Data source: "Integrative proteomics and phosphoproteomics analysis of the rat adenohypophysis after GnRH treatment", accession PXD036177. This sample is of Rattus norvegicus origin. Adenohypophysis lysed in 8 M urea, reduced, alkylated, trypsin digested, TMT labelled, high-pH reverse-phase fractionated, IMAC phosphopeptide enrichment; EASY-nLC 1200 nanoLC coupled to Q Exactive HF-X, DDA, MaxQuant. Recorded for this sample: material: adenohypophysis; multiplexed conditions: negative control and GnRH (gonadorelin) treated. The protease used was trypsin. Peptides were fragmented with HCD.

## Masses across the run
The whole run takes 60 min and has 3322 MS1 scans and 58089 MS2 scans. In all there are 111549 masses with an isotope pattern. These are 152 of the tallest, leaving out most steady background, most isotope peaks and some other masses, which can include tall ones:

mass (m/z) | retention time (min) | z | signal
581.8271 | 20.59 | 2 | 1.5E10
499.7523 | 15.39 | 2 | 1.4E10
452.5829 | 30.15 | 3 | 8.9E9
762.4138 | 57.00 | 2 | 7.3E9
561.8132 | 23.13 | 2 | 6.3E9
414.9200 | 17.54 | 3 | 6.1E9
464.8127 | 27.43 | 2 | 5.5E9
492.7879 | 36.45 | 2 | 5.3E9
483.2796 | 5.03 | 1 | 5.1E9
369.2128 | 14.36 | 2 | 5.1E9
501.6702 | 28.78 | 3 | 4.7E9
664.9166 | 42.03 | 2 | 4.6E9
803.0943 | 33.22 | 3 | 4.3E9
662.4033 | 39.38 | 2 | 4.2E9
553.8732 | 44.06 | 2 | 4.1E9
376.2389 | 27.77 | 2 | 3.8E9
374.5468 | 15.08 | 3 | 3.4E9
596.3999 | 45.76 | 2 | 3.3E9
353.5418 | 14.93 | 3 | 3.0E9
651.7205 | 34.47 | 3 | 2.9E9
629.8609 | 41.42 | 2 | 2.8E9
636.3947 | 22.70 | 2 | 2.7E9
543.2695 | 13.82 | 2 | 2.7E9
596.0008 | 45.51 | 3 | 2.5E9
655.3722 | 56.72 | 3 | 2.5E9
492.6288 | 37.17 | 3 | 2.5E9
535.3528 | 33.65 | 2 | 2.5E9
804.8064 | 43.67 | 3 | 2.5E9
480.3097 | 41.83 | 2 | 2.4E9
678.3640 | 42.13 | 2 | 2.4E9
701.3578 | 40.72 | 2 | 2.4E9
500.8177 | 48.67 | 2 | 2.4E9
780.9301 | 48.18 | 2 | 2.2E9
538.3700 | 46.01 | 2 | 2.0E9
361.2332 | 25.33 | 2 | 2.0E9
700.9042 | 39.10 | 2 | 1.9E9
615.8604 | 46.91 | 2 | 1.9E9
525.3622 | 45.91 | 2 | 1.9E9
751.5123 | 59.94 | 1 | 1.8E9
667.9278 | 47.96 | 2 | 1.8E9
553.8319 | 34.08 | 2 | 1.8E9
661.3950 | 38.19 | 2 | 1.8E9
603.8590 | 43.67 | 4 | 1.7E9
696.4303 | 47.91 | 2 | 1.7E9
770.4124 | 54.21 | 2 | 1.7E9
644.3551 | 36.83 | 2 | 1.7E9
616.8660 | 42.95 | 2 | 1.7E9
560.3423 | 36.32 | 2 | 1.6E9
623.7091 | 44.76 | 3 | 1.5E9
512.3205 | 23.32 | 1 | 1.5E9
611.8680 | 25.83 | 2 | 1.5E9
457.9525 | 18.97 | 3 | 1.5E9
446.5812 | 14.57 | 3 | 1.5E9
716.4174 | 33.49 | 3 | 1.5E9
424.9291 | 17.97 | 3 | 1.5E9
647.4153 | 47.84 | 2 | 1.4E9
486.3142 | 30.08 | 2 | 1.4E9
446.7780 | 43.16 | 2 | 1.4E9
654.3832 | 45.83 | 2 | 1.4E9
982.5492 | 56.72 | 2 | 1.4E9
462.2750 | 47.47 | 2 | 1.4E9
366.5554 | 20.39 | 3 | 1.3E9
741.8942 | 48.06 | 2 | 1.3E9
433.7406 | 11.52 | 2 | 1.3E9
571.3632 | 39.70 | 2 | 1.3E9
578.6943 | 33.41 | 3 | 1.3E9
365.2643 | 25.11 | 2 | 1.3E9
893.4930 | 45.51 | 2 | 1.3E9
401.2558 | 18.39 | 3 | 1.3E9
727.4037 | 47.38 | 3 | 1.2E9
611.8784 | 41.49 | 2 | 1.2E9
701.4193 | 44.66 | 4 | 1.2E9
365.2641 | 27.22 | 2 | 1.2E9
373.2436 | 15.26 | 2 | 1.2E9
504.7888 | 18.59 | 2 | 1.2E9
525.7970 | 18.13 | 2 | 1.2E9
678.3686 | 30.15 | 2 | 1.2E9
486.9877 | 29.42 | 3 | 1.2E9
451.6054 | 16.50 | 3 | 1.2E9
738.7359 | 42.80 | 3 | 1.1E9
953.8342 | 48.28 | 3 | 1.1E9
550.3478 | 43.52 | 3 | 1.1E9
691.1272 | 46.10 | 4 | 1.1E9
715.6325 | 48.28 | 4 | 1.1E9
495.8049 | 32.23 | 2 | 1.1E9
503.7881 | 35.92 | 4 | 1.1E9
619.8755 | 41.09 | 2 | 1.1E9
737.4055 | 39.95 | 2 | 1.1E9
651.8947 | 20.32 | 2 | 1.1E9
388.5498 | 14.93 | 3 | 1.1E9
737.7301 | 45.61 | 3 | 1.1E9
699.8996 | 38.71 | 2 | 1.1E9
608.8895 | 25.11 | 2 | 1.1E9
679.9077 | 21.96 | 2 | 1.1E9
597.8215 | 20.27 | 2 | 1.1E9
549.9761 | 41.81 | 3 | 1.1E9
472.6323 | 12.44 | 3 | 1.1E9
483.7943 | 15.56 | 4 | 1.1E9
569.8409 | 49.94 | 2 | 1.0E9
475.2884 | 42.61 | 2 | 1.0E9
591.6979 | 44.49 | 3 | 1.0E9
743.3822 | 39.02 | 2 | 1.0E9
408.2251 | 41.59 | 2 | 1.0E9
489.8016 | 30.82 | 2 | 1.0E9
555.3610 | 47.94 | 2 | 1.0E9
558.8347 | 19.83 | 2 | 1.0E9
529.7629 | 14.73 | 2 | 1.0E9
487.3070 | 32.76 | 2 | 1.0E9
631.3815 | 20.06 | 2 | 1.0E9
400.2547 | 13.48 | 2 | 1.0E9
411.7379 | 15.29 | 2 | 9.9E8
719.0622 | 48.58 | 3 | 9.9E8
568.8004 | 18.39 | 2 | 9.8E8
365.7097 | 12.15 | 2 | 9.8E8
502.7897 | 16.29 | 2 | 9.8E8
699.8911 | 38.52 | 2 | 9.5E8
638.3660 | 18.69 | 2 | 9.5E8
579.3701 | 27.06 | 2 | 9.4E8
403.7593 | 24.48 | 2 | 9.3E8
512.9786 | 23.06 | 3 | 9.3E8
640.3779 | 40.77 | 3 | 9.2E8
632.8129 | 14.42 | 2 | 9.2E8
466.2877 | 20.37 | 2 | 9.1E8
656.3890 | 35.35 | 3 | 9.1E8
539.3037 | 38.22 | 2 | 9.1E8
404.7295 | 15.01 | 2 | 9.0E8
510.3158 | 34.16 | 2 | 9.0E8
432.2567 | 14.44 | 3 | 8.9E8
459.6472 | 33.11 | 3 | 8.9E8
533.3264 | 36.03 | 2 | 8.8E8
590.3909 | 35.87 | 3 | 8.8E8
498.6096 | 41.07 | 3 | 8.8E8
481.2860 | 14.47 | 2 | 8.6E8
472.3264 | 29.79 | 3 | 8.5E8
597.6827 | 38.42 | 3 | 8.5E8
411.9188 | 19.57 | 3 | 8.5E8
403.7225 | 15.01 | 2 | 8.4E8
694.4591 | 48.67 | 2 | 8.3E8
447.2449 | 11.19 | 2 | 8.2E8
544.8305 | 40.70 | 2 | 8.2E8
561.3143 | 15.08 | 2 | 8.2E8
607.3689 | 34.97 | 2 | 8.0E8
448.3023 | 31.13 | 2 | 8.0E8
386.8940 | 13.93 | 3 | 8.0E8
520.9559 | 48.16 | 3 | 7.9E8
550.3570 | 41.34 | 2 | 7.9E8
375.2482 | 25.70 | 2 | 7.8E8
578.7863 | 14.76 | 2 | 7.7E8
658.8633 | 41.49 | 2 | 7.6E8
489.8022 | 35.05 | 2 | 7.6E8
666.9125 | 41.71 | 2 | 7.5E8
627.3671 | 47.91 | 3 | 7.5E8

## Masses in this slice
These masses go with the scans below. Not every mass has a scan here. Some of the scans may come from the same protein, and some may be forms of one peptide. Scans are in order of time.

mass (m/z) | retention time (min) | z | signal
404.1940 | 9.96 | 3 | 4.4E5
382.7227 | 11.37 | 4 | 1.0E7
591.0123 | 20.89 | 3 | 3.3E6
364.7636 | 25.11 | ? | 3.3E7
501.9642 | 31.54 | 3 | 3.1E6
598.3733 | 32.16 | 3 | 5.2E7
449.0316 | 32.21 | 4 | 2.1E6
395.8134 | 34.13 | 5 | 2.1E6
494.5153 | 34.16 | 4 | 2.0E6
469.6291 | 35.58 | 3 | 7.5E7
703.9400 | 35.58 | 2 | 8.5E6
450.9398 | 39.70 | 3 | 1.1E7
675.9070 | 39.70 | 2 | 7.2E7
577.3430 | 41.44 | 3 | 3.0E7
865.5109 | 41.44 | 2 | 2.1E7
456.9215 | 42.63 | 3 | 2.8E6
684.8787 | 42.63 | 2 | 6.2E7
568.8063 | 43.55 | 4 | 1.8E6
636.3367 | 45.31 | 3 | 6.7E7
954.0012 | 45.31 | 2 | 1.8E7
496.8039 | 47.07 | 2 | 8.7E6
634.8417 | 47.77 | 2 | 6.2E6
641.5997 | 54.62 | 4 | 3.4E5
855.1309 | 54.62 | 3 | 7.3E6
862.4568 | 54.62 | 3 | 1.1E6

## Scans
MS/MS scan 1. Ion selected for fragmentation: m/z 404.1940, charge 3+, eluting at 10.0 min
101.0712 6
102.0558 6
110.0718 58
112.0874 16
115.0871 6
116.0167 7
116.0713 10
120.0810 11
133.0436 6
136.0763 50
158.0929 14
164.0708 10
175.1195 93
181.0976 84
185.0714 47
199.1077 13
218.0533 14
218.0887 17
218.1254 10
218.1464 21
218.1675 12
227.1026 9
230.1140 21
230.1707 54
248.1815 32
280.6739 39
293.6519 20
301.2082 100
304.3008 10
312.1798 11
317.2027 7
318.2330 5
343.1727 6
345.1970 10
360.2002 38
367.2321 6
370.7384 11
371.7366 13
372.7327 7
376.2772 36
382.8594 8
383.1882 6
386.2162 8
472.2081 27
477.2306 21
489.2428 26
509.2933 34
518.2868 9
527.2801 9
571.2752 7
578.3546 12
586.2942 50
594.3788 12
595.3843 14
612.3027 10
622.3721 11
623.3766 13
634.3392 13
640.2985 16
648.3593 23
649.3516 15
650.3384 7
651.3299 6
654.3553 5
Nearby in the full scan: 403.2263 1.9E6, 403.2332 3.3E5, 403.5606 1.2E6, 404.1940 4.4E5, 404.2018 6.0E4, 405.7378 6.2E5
ID: [+229.1629]-SC[+57.0215]YVC[+57.0215]HR
Estimated probability: 85%
Source protein: Poly [ADP-ribose] polymerase (Tnks, A0ABK0LGN7)
Marked peaks: imm. H at 110.0718; imm. R-NH3 at 112.0874; imm. C(cam) at 133.0436; imm. Y at 136.0763; y1-NH3 at 158.0929; y1 at 175.1195; intact tag at 230.1707; y2 at 312.1798; b1 at 317.2027; y3 at 472.2081; b2 at 477.2306; y4 at 571.2752; a3 at 612.3027; b3 at 640.2985

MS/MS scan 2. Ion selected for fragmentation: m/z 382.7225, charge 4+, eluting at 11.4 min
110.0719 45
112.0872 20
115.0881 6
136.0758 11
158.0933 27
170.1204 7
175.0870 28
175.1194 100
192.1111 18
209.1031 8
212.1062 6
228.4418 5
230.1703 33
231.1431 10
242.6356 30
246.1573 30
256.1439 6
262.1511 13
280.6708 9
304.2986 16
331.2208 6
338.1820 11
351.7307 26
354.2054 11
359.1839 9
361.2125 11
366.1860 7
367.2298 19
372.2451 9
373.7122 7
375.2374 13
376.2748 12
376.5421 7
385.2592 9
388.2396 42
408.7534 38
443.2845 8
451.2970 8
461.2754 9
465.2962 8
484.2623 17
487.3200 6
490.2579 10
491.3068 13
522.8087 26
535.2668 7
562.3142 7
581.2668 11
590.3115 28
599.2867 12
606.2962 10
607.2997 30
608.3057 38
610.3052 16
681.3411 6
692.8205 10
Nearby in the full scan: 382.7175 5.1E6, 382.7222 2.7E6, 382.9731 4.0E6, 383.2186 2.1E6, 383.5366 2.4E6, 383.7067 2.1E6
ID: [+229.1629]-K[+229.1629]N[+0.9840]NIDTHAR
Estimated probability: 80%
Runners-up: [+229.1629]-K[+229.1629]NN[+0.9840]IDTHAR (confidence 15%)
Source protein: Nardilysin (Nrdc, P47245)
Marked peaks (first sequence): imm. H at 110.0719; imm. R-NH3 at 112.0872; y1-NH3 at 158.0933; y1 at 175.1194; y3^2 at 192.1111; HA internal at 209.1031; intact tag at 230.1703; y4^2 at 242.6356; y2 at 246.1573; b2^2 at 351.7307; y3-NH3 at 366.1860; b3^2 at 408.7534; b4^2 at 465.2962; y4 at 484.2623; b5^2 at 522.8087; y5 at 599.2867

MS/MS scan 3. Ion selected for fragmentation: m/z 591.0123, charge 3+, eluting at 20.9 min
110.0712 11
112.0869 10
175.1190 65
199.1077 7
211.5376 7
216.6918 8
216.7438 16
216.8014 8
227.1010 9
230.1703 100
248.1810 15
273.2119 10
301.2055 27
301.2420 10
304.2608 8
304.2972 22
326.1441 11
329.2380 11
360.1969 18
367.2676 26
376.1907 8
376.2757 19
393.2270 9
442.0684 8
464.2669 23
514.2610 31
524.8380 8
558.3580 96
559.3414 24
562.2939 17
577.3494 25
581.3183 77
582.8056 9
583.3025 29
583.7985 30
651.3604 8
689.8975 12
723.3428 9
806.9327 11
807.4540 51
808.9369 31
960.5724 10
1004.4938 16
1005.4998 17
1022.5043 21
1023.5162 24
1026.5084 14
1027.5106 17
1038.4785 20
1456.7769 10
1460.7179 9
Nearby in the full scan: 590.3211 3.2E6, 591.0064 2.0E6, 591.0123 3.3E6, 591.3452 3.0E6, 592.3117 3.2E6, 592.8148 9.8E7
ID: [+229.1629]-YNSETVDK[+229.1629]K[+229.1629]
Estimated probability: 90%
Source protein: Nardilysin (Nrdc, P47245)
Marked peaks: intact tag at 230.1703; y2^2 at 367.2676; y1 at 376.2757; b1 at 393.2270; y5^2 at 524.8380; y8^2 at 689.8975; b4 at 723.3428; b7 at 1038.4785

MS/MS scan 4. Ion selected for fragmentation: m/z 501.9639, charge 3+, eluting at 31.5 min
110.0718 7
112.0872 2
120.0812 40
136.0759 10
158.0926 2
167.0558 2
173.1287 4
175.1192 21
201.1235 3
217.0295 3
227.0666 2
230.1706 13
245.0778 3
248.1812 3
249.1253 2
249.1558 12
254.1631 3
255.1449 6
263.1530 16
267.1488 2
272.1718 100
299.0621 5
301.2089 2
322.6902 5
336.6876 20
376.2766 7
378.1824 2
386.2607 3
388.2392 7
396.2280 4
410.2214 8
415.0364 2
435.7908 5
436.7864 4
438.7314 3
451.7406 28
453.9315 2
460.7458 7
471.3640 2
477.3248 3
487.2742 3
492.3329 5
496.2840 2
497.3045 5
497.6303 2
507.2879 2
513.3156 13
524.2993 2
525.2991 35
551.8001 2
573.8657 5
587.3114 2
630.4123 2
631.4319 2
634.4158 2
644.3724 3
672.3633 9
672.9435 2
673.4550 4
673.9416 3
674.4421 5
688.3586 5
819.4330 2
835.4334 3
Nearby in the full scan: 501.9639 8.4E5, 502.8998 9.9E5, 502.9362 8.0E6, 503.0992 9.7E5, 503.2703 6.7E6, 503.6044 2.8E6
ID: EDLYLK[+229.1629]PIQR
Estimated probability: 90%
Source protein: Elongation factor 2 (Eef2, P05197)
Marked peaks: imm. R-NH3 at 112.0872; imm. Y at 136.0759; y1-NH3 at 158.0926; y1 at 175.1192; b2-H2O at 227.0666; intact tag at 230.1706; b2 at 245.0778; y5^2 at 435.7908; y6^2 at 492.3329; b6^2 at 496.2840; y4 at 513.3156; y7^2 at 573.8657; y8^2 at 630.4123

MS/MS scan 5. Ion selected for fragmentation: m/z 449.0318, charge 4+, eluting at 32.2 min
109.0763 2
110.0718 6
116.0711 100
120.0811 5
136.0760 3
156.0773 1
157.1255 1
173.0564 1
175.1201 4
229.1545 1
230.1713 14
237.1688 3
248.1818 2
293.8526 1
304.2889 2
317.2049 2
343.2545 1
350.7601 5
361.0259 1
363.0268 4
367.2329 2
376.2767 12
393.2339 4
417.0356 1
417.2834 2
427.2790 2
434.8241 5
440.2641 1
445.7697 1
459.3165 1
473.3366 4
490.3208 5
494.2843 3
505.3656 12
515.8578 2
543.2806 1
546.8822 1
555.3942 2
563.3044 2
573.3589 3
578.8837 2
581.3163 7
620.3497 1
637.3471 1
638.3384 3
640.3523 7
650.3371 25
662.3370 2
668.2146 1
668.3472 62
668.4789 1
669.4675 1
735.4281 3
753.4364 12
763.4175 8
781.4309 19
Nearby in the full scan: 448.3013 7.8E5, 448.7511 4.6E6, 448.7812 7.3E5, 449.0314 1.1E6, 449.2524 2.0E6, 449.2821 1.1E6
ID: [+229.1629]-IK[+229.1629]PVLM[+15.9949]M[+15.9949]NK[+229.1629]
Estimated probability: 90%
Source protein: Elongation factor 2 (Eef2, P05197)
Marked peaks: intact tag at 230.1713; b1 at 343.2545; b2^2 at 350.7601; y1 at 376.2767; y2 at 490.3208; b5^2 at 505.3656; y3-CH4SO at 573.3589; b6^2 at 578.8837; y3 at 637.3471

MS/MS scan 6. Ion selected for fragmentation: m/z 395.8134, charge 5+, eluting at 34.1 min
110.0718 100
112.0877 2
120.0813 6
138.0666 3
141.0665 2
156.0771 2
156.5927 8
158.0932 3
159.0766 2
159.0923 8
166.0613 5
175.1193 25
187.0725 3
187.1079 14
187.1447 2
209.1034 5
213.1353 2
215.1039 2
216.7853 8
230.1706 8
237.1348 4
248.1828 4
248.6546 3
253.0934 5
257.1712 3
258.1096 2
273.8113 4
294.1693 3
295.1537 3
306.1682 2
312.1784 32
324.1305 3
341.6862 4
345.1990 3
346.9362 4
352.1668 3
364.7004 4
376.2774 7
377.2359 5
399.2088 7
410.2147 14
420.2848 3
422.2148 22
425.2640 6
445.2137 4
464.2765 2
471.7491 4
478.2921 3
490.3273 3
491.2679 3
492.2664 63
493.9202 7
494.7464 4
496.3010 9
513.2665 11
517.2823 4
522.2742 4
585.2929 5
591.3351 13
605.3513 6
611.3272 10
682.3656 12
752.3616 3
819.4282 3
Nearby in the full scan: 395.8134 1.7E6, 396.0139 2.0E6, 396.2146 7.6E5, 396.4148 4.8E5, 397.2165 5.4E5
ID: [+229.1629]-FDVHDVTLHADAIHR
Estimated probability: 99%
Source protein: Elongation factor 2 (Eef2, P05197)
Marked peaks: imm. H at 110.0718; imm. R-NH3 at 112.0877; imm. F at 120.0813; y2^2 at 156.5927; y1-NH3 at 158.0932; AD-CO internal at 159.0766; y1 at 175.1193; AD internal at 187.0725; DV-CO internal at 187.1079; HA internal at 209.1034; y3^2 at 213.1353; DV internal at 215.1039; intact tag at 230.1706; VH internal at 237.1348; y4^2 at 248.6546; HD internal at 253.0934; ADA internal at 258.1096; y7^3 at 273.8113; y2-H2O at 294.1693; y2-NH3 at 295.1537; y5^2 at 306.1682; y2 at 312.1784; HAD internal at 324.1305; y6^2 at 341.6862; b4^2 at 364.7004; b1 at 377.2359; y7^2 at 410.2147; b5^2 at 422.2148; y3 at 425.2640; a2 at 464.2765; b6^2 at 471.7491; y4-H2O at 478.2921; b2 at 492.2664; b11^3 at 493.9202; y4 at 496.3010; b7-H2O^2 at 513.2665; y9^2 at 517.2823; b7^2 at 522.2742; b3 at 591.3351; y5 at 611.3272; y6 at 682.3656; y7 at 819.4282

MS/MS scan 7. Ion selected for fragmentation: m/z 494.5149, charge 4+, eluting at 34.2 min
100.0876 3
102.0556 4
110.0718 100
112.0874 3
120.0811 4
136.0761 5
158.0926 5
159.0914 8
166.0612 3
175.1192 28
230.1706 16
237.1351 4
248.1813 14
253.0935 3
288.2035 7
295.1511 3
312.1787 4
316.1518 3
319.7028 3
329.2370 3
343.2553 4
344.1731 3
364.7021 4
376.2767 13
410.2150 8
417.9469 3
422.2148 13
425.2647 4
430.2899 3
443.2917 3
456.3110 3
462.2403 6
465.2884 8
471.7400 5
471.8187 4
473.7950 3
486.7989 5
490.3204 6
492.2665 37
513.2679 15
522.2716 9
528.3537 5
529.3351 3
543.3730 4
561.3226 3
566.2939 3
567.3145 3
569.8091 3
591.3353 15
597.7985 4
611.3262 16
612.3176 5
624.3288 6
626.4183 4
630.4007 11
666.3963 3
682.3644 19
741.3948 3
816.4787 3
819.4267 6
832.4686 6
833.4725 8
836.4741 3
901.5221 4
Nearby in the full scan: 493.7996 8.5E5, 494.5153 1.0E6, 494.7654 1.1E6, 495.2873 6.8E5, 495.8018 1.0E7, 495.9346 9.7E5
The same neutral mass as scan 6, at another charge and at about the same time. Recurring here: scan 6's b7^2, y1, y2, y3, y5, y6, y7 and y7^2.
ID: [+229.1629]-FDVHDVTLHADAIHR
Estimated probability: 99%
Source protein: Elongation factor 2 (Eef2, P05197)
Marked peaks: imm. H at 110.0718; imm. R-NH3 at 112.0874; imm. F at 120.0811; y1-NH3 at 158.0926; y1 at 175.1192; intact tag at 230.1706; VH internal at 237.1351; HD internal at 253.0935; y2-NH3 at 295.1511; y2 at 312.1787; DVT internal at 316.1518; b4^2 at 364.7021; y7^2 at 410.2150; b5^2 at 422.2148; y3 at 425.2647; y12^3 at 462.2403; b2 at 492.2665; b7-H2O^2 at 513.2679; b7^2 at 522.2716; b8-H2O^2 at 569.8091; b3 at 591.3353; y5 at 611.3262; y11^2 at 624.3288; y6 at 682.3644; y7 at 819.4267

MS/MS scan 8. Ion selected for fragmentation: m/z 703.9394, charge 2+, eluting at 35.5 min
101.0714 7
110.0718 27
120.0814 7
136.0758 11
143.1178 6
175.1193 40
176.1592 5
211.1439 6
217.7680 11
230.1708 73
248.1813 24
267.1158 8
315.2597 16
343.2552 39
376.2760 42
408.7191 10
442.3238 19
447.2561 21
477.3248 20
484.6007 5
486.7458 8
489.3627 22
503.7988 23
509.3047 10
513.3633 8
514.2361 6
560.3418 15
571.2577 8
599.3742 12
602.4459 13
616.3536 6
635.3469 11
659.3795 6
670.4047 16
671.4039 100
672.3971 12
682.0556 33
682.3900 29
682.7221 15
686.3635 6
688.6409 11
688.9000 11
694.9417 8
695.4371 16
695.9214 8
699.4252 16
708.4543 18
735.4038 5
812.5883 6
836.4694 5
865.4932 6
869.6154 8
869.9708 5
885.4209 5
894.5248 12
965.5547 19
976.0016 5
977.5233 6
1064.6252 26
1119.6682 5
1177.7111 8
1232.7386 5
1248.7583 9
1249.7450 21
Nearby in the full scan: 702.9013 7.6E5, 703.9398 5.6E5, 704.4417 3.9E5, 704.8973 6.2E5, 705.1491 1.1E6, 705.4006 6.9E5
ID: [+229.1629]-LVAGEHGLIIR
Estimated probability: 99%
Source protein: Nardilysin (Nrdc, P47245)
Marked peaks: imm. H at 110.0718; y1 at 175.1193; intact tag at 230.1708; a1 at 315.2597; b1 at 343.2552; b2 at 442.3238; b7^2 at 447.2561; b8^2 at 503.7988; b3 at 513.3633; b9^2 at 560.3418; b5 at 699.4252; y6 at 708.4543; y8 at 894.5248; y9 at 965.5547; y10 at 1064.6252; b9 at 1119.6682

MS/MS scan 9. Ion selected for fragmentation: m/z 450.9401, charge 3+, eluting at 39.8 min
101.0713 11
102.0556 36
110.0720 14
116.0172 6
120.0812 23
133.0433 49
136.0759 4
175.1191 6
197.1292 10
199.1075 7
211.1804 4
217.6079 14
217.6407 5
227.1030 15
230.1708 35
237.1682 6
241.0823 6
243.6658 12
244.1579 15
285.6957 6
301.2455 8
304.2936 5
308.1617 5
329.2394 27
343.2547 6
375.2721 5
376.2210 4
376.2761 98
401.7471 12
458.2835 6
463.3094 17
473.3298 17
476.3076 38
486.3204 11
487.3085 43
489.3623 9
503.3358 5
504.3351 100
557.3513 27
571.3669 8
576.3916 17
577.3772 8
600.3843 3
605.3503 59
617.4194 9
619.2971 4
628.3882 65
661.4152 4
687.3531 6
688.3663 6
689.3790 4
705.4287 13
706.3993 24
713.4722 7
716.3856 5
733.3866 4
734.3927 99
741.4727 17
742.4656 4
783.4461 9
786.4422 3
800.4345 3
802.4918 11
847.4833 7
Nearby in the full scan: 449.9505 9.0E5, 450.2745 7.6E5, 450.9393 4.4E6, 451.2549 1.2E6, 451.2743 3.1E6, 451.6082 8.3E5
ID: [+229.1629]-VFEEIQK[+229.1629]
Estimated probability: 99%
Source protein: Nardilysin (Nrdc, P47245)
Marked peaks: imm. Q at 101.0713; imm. E at 102.0556; imm. F at 120.0812; intact tag at 230.1708; y2-NH3^2 at 244.1579; a1 at 301.2455; b1 at 329.2394; y1 at 376.2761; b2 at 476.3076; y2-NH3 at 487.3085; y2 at 504.3351; b3 at 605.3503; y3 at 617.4194; a4 at 706.3993; b4-H2O at 716.3856; b4 at 734.3927; b5 at 847.4833

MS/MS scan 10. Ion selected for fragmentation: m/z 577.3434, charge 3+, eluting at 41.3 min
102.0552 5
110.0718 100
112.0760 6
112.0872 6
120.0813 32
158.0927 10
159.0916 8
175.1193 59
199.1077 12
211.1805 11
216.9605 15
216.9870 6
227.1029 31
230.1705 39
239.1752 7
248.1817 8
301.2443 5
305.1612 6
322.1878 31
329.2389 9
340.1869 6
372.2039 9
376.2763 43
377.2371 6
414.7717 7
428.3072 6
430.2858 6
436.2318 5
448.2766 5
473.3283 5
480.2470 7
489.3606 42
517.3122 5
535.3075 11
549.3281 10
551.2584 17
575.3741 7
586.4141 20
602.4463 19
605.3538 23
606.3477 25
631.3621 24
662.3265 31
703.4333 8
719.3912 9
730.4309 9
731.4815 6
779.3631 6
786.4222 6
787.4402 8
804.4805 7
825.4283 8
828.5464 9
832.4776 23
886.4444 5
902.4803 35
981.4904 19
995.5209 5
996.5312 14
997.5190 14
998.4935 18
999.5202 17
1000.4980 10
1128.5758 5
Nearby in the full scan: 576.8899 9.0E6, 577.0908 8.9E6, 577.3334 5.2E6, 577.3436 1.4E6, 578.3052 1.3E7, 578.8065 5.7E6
ID: [+229.1629]-SLSNVGDPEIIK[+229.1629]
Estimated probability: 99%
Source protein: Nardilysin (Nrdc, P47245)
Marked peaks: imm. E at 102.0552; intact tag at 230.1705; PEI internal at 340.1869; y1 at 376.2763; y5^2 at 414.7717; b2 at 430.2858; y2 at 489.3606; b3 at 517.3122; y3 at 602.4463; b4 at 631.3621; b5 at 730.4309; y4 at 731.4815; b6 at 787.4402; y5 at 828.5464; b7 at 902.4803; b8 at 999.5202; b9 at 1128.5758

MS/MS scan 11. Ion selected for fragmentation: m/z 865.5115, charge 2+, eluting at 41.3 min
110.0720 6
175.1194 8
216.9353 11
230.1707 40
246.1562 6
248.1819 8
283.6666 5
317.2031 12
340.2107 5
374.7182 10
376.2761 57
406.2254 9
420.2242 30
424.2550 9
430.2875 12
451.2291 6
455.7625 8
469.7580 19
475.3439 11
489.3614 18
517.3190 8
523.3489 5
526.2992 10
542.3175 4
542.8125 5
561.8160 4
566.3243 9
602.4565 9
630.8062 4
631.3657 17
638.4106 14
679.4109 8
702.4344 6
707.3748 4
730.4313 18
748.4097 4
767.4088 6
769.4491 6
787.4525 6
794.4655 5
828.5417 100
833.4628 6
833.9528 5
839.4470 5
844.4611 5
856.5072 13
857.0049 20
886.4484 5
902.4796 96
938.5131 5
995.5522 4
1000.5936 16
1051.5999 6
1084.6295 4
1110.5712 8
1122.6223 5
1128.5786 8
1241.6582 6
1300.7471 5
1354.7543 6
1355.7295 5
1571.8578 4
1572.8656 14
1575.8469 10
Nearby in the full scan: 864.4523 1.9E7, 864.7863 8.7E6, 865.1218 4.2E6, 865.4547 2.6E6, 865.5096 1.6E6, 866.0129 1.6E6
The same neutral mass as scan 10, at another charge and at about the same time. Shared peaks include that scan's b4, b5, b6, b7, b9, y1, y2 and y5.
ID: [+229.1629]-SLSNVGDPEIIK[+229.1629]
Estimated probability: 99%
Source protein: Nardilysin (Nrdc, P47245)
Marked peaks: intact tag at 230.1707; b1 at 317.2031; y1 at 376.2761; b2 at 430.2875; y2 at 489.3614; b3 at 517.3190; b4 at 631.3657; a5 at 702.4344; b5 at 730.4313; b6-H2O at 769.4491; b6 at 787.4525; y5 at 828.5417; prec-H2O^2 at 856.5072; prec-NH3^2 at 857.0049; b7 at 902.4796; y7 at 1000.5936; b9-H2O at 1110.5712; b9 at 1128.5786; b10 at 1241.6582; y10 at 1300.7471; b11 at 1354.7543

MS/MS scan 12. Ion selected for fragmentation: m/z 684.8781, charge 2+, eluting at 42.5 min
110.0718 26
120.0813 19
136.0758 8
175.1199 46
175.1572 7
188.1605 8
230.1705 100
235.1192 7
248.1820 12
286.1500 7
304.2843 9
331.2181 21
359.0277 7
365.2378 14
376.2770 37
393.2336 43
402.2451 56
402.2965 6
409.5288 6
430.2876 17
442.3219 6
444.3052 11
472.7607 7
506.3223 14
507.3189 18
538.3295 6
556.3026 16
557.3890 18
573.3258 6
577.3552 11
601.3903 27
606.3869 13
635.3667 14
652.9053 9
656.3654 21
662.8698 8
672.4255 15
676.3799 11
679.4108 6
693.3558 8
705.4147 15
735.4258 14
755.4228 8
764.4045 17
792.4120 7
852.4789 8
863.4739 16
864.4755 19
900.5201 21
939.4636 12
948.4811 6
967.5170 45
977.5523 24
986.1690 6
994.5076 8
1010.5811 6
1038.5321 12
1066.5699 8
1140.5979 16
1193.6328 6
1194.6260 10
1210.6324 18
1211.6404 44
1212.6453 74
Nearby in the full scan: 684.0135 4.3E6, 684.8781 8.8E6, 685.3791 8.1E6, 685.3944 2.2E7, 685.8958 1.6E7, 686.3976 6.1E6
ID: [+229.1629]-TVFQFDVQR
Estimated probability: 99%
Source protein: Nardilysin (Nrdc, P47245)
Marked peaks: imm. F at 120.0813; y1 at 175.1199; intact tag at 230.1705; y2-NH3 at 286.1500; b1 at 331.2181; y3 at 402.2451; a2 at 402.2965; b2 at 430.2876; b3 at 577.3552; b4 at 705.4147; y6 at 792.4120; b5 at 852.4789; y7 at 939.4636; b6 at 967.5170; y8 at 1038.5321; b7 at 1066.5699; b8 at 1194.6260
Probable second peptide in the scan: [+229.1629]-YLEEVMK[+229.1629], 2+, precursor 685.39. Ions: y1 at 376.2770; y2 at 507.3189; y3 at 606.3869; y4 at 735.4258; b4 at 764.4045; b5 at 863.4739; y5 at 864.4755; y6 at 977.5523; b6 at 994.5076

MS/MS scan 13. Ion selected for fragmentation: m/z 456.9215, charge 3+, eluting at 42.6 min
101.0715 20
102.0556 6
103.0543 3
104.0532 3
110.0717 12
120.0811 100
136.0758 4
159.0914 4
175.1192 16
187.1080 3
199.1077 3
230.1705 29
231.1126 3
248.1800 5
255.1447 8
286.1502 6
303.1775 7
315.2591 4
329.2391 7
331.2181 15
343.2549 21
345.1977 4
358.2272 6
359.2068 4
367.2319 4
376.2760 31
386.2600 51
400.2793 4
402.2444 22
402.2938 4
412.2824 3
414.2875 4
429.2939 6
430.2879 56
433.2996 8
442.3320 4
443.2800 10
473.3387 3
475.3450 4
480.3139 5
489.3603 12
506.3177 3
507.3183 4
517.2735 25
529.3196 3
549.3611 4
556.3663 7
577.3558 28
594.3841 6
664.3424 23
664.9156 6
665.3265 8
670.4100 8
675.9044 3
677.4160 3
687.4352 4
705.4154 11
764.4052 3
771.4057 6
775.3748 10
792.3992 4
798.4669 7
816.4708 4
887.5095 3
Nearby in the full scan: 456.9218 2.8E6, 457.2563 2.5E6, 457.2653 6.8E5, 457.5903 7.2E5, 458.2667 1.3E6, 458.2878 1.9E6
The same neutral mass as scan 12, in a different charge state and at about the same time. Recurring here: scan 12's b1, b2, b3, b4, y1, y3 and y6.
ID: [+229.1629]-TVFQFDVQR
Estimated probability: 99%
Source protein: Nardilysin (Nrdc, P47245)
Marked peaks: imm. Q at 101.0715; imm. F at 120.0811; y1 at 175.1192; intact tag at 230.1705; y2-NH3 at 286.1502; y2 at 303.1775; b1 at 331.2181; y3 at 402.2444; a2 at 402.2938; b2 at 430.2879; y4 at 517.2735; a3 at 549.3611; b3 at 577.3558; y5 at 664.3424; a4 at 677.4160; b4 at 705.4154; y6-NH3 at 775.3748; y6 at 792.3992

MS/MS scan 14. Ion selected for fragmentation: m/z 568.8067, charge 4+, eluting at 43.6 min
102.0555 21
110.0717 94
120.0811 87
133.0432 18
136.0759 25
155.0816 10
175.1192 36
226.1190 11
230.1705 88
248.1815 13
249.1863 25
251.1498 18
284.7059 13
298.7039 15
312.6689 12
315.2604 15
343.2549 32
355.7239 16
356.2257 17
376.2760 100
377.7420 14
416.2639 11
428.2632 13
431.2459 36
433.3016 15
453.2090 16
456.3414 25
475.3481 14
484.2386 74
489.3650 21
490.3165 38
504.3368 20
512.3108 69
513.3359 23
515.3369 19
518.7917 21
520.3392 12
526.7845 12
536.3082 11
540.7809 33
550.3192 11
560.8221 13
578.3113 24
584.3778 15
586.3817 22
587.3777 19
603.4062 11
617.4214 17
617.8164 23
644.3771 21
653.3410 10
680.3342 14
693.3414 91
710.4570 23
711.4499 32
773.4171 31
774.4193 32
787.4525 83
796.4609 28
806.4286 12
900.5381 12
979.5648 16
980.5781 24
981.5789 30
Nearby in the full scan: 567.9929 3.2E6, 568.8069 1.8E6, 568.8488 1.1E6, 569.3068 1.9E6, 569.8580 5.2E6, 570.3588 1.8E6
ID: [+229.1629]-SNFDLNSDLHLPAENK[+229.1629]
Estimated probability: 99%
Source protein: Nardilysin (Nrdc, P47245)
Marked peaks: imm. E at 102.0555; imm. H at 110.0717; imm. F at 120.0811; intact tag at 230.1705; y1 at 376.2760; b2 at 431.2459; SDLH internal at 453.2090; y2 at 490.3165; a3 at 550.3192; b3 at 578.3113; b4 at 693.3414; y5 at 787.4525; b5 at 806.4286; y6 at 900.5381

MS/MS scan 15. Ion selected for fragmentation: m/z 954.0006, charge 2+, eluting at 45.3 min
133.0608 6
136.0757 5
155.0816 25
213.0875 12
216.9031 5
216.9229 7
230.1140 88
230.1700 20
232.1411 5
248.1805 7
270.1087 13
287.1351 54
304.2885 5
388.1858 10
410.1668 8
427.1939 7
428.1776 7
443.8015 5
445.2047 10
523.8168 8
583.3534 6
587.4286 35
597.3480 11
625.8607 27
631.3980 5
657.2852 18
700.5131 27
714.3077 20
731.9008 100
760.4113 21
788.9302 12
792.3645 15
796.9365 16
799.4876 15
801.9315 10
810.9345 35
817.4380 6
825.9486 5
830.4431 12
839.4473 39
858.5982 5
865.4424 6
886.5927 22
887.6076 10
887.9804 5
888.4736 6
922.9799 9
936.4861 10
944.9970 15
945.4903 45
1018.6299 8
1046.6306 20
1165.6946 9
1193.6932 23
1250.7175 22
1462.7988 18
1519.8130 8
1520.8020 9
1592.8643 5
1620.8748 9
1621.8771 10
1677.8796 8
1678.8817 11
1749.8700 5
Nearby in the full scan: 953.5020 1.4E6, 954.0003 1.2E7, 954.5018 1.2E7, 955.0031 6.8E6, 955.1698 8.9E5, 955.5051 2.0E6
ID: [+229.1629]-K[+229.1629]IWC[+57.0215]FGPDGTGPN
Estimated probability: 99%
Source protein: Elongation factor 2 (Eef2, P05197)
Marked peaks: y1 at 133.0608; GP internal at 155.0816; y2-NH3 at 213.0875; y2 at 230.1140; intact tag at 230.1700; y3-NH3 at 270.1087; y3 at 287.1351; y4 at 388.1858; y5-H2O at 427.1939; y5-NH3 at 428.1776; y5 at 445.2047; b1 at 587.4286; b6^2 at 625.8607; y7 at 657.2852; b2 at 700.5131; y8 at 714.3077; b8^2 at 731.9008; b9^2 at 760.4113; b10-H2O^2 at 801.9315; b10^2 at 810.9345; b11-H2O^2 at 830.4431; b11^2 at 839.4473; a3 at 858.5982; b3 at 886.5927; b12^2 at 887.9804; prec-H2O^2 at 944.9970; prec-NH3^2 at 945.4903; a4 at 1018.6299; b4 at 1046.6306; a5 at 1165.6946; b5 at 1193.6932; b6 at 1250.7175; b8 at 1462.7988; b9 at 1519.8130; a10 at 1592.8643; b10 at 1620.8748; b10 13C at 1621.8771; b11 at 1677.8796; b11 13C at 1678.8817

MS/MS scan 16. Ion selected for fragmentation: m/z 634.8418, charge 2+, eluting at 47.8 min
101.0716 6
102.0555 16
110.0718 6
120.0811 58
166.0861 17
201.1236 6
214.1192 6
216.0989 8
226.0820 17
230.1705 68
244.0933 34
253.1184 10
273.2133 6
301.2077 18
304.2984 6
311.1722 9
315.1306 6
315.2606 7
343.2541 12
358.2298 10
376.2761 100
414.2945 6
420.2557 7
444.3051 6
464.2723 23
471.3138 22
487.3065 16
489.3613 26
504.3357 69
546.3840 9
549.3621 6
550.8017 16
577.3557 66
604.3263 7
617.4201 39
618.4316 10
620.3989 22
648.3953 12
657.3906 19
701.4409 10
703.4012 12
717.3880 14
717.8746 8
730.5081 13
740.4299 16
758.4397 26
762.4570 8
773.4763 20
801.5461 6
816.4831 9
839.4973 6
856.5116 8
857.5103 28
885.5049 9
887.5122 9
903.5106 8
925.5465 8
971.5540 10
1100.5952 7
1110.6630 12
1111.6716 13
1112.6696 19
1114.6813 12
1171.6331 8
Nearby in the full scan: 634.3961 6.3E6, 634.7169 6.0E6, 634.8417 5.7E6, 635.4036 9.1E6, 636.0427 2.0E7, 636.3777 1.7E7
ID: [+229.1629]-AYLPVNESF
Estimated probability: 99%
Source protein: Elongation factor 2 (Eef2, P05197)
Marked peaks: imm. E at 102.0555; imm. F at 120.0811; y1 at 166.0861; intact tag at 230.1705; y2 at 253.1184; a1 at 273.2133; b1 at 301.2077; PVN internal at 311.1722; b2 at 464.2723; a3 at 549.3621; b3 at 577.3557; b5 at 773.4763; b6 at 887.5122

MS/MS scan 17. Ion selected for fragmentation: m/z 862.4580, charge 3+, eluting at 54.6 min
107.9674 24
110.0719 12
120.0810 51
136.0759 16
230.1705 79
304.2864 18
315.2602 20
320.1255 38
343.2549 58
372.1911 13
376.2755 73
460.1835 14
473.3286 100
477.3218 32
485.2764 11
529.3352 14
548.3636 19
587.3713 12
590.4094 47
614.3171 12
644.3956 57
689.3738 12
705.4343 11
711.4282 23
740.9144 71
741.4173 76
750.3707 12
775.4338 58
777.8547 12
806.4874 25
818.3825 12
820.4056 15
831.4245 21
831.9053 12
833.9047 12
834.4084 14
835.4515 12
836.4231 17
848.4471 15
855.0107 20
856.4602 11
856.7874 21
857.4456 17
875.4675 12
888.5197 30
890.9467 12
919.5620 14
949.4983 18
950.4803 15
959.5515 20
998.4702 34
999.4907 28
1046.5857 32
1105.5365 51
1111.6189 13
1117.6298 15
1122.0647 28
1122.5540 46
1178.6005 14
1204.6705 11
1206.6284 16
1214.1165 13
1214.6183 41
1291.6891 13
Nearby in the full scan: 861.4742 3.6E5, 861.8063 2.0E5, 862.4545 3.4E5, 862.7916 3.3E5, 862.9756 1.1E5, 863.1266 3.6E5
ID: unidentified

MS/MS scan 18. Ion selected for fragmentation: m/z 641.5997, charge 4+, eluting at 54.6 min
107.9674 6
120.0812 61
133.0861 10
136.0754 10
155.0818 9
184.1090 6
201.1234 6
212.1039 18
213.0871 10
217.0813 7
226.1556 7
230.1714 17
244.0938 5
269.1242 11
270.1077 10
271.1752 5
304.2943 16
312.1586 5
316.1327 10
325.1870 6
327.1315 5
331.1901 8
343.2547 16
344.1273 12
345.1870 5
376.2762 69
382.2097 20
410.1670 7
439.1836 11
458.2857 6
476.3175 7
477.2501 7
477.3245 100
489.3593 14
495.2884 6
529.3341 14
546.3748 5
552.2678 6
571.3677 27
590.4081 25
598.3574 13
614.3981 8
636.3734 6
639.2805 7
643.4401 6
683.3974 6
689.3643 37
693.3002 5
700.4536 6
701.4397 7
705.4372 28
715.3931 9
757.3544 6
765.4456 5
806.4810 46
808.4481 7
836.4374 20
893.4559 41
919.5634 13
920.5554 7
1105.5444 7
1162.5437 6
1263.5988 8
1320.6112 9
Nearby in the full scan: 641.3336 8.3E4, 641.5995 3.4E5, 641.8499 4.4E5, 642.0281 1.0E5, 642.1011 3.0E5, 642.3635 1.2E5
ID: [+229.1629]-IWC[+57.0215]FGPDGTGPNILTDITK[+229.1629]
Estimated probability: 99%
Source protein: Elongation factor 2 (Eef2, P05197)
Marked peaks: imm. F at 120.0812; GP internal at 155.0818; PN-CO internal at 184.1090; PN internal at 212.1039; PD internal at 213.0871; TD internal at 217.0813; intact tag at 230.1714; GPN internal at 269.1242; GPD internal at 270.1077; PNI internal at 325.1870; GPDG internal at 327.1315; b1 at 343.2547; y1 at 376.2762; GPNI internal at 382.2097; y2 at 477.3245; b2 at 529.3341; y3 at 590.4081; b3 at 689.3643; y4 at 705.4372; y5 at 806.4810; b4 at 836.4374; b5 at 893.4559; y6 at 919.5634; b7 at 1105.5444; b8 at 1162.5437; b9 at 1263.5988; b10 at 1320.6112

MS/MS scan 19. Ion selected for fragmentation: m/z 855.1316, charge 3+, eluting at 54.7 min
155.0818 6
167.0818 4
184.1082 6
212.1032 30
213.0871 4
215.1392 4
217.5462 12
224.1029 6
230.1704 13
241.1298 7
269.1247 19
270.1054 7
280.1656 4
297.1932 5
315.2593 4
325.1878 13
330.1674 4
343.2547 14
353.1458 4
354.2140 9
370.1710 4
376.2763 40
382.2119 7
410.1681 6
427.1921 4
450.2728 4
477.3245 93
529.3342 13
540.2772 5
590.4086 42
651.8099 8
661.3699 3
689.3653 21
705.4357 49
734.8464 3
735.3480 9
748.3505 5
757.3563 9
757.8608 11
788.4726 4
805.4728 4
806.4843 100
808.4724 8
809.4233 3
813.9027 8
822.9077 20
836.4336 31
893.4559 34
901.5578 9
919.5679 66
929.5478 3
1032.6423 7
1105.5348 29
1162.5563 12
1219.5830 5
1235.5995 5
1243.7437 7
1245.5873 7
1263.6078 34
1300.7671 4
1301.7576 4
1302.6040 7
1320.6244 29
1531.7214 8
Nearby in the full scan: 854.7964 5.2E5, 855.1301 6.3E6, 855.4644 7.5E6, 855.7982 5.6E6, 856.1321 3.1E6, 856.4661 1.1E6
The same neutral mass as scan 18, in a different charge state and at about the same time. Recurring here: that scan's b9, b10, y1, y2, y3, y4, y5 and y6.
ID: [+229.1629]-IWC[+57.0215]FGPDGTGPNILTDITK[+229.1629]
Estimated probability: 99%
Source protein: Elongation factor 2 (Eef2, P05197)
Marked peaks: GP internal at 155.0818; PN-CO internal at 184.1082; PN internal at 212.1032; PD internal at 213.0871; LT internal at 215.1392; intact tag at 230.1704; GPN internal at 269.1247; a1 at 315.2593; PNI internal at 325.1878; LTD internal at 330.1674; b1 at 343.2547; TGPN internal at 370.1710; y1 at 376.2763; GPNI internal at 382.2119; y2 at 477.3245; b2 at 529.3342; y3 at 590.4086; a3 at 661.3699; b3 at 689.3653; y4 at 705.4357; y5-H2O at 788.4726; y5 at 806.4843; b4 at 836.4336; b5 at 893.4559; y6-H2O at 901.5578; y6 at 919.5679; y7 at 1032.6423; b7 at 1105.5348; b8 at 1162.5563; y9 at 1243.7437; b9-H2O at 1245.5873; b9 at 1263.6078; y10 at 1300.7671; b10-H2O at 1302.6040; b10 at 1320.6244; b12 at 1531.7214

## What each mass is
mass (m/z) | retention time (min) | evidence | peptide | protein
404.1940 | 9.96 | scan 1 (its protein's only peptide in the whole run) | [+229.1629]-SC[+57.0215]YVC[+57.0215]HR | Tnks (rests on one peptide)
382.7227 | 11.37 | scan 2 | [+229.1629]-K[+229.1629]N[+0.9840]NIDTHAR (site uncertain) | Nrdc
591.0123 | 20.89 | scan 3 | [+229.1629]-YNSETVDK[+229.1629]K[+229.1629] | Nrdc
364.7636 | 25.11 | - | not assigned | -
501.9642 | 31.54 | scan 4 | EDLYLK[+229.1629]PIQR | Eef2
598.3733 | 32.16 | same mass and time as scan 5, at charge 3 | [+229.1629]-IK[+229.1629]PVLM[+15.9949]M[+15.9949]NK[+229.1629] | Eef2
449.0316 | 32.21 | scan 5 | [+229.1629]-IK[+229.1629]PVLM[+15.9949]M[+15.9949]NK[+229.1629] | Eef2
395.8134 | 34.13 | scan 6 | [+229.1629]-FDVHDVTLHADAIHR | Eef2
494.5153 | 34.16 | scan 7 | [+229.1629]-FDVHDVTLHADAIHR | Eef2
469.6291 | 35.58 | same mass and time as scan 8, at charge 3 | [+229.1629]-LVAGEHGLIIR | Nrdc
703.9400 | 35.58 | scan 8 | [+229.1629]-LVAGEHGLIIR | Nrdc
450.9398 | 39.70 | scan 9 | [+229.1629]-VFEEIQK[+229.1629] | Nrdc
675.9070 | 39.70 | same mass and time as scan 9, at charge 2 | [+229.1629]-VFEEIQK[+229.1629] | Nrdc
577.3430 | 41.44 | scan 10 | [+229.1629]-SLSNVGDPEIIK[+229.1629] | Nrdc
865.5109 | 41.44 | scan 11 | [+229.1629]-SLSNVGDPEIIK[+229.1629] | Nrdc
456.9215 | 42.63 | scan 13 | [+229.1629]-TVFQFDVQR | Nrdc
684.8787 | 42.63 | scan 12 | [+229.1629]-TVFQFDVQR | Nrdc
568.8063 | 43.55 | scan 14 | [+229.1629]-SNFDLNSDLHLPAENK[+229.1629] | Nrdc
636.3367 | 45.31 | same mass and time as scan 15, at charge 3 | [+229.1629]-K[+229.1629]IWC[+57.0215]FGPDGTGPN | Eef2
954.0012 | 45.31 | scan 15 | [+229.1629]-K[+229.1629]IWC[+57.0215]FGPDGTGPN | Eef2
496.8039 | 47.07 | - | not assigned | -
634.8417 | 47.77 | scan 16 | [+229.1629]-AYLPVNESF | Eef2
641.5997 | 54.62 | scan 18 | [+229.1629]-IWC[+57.0215]FGPDGTGPNILTDITK[+229.1629] | Eef2
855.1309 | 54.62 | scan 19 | [+229.1629]-IWC[+57.0215]FGPDGTGPNILTDITK[+229.1629] | Eef2
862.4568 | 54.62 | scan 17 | not assigned | -

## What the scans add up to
- Scans 2, 3, 8, 9, 10, 11, 12, 13 and 14: 7 peptides of Nardilysin (Nrdc, P47245). These scans cover residues 91-102, 283-291, 368-376, 552-558, 657-672, 763-773 and 997-1005 of its 1161 residues.
- Scans 4, 5, 6, 7, 15, 16, 18 and 19: 6 peptides of Elongation factor 2 (Eef2, P05197). These scans cover residues 151-159, 440-449, 648-667, 702-716 and 786-794 of its 858 residues.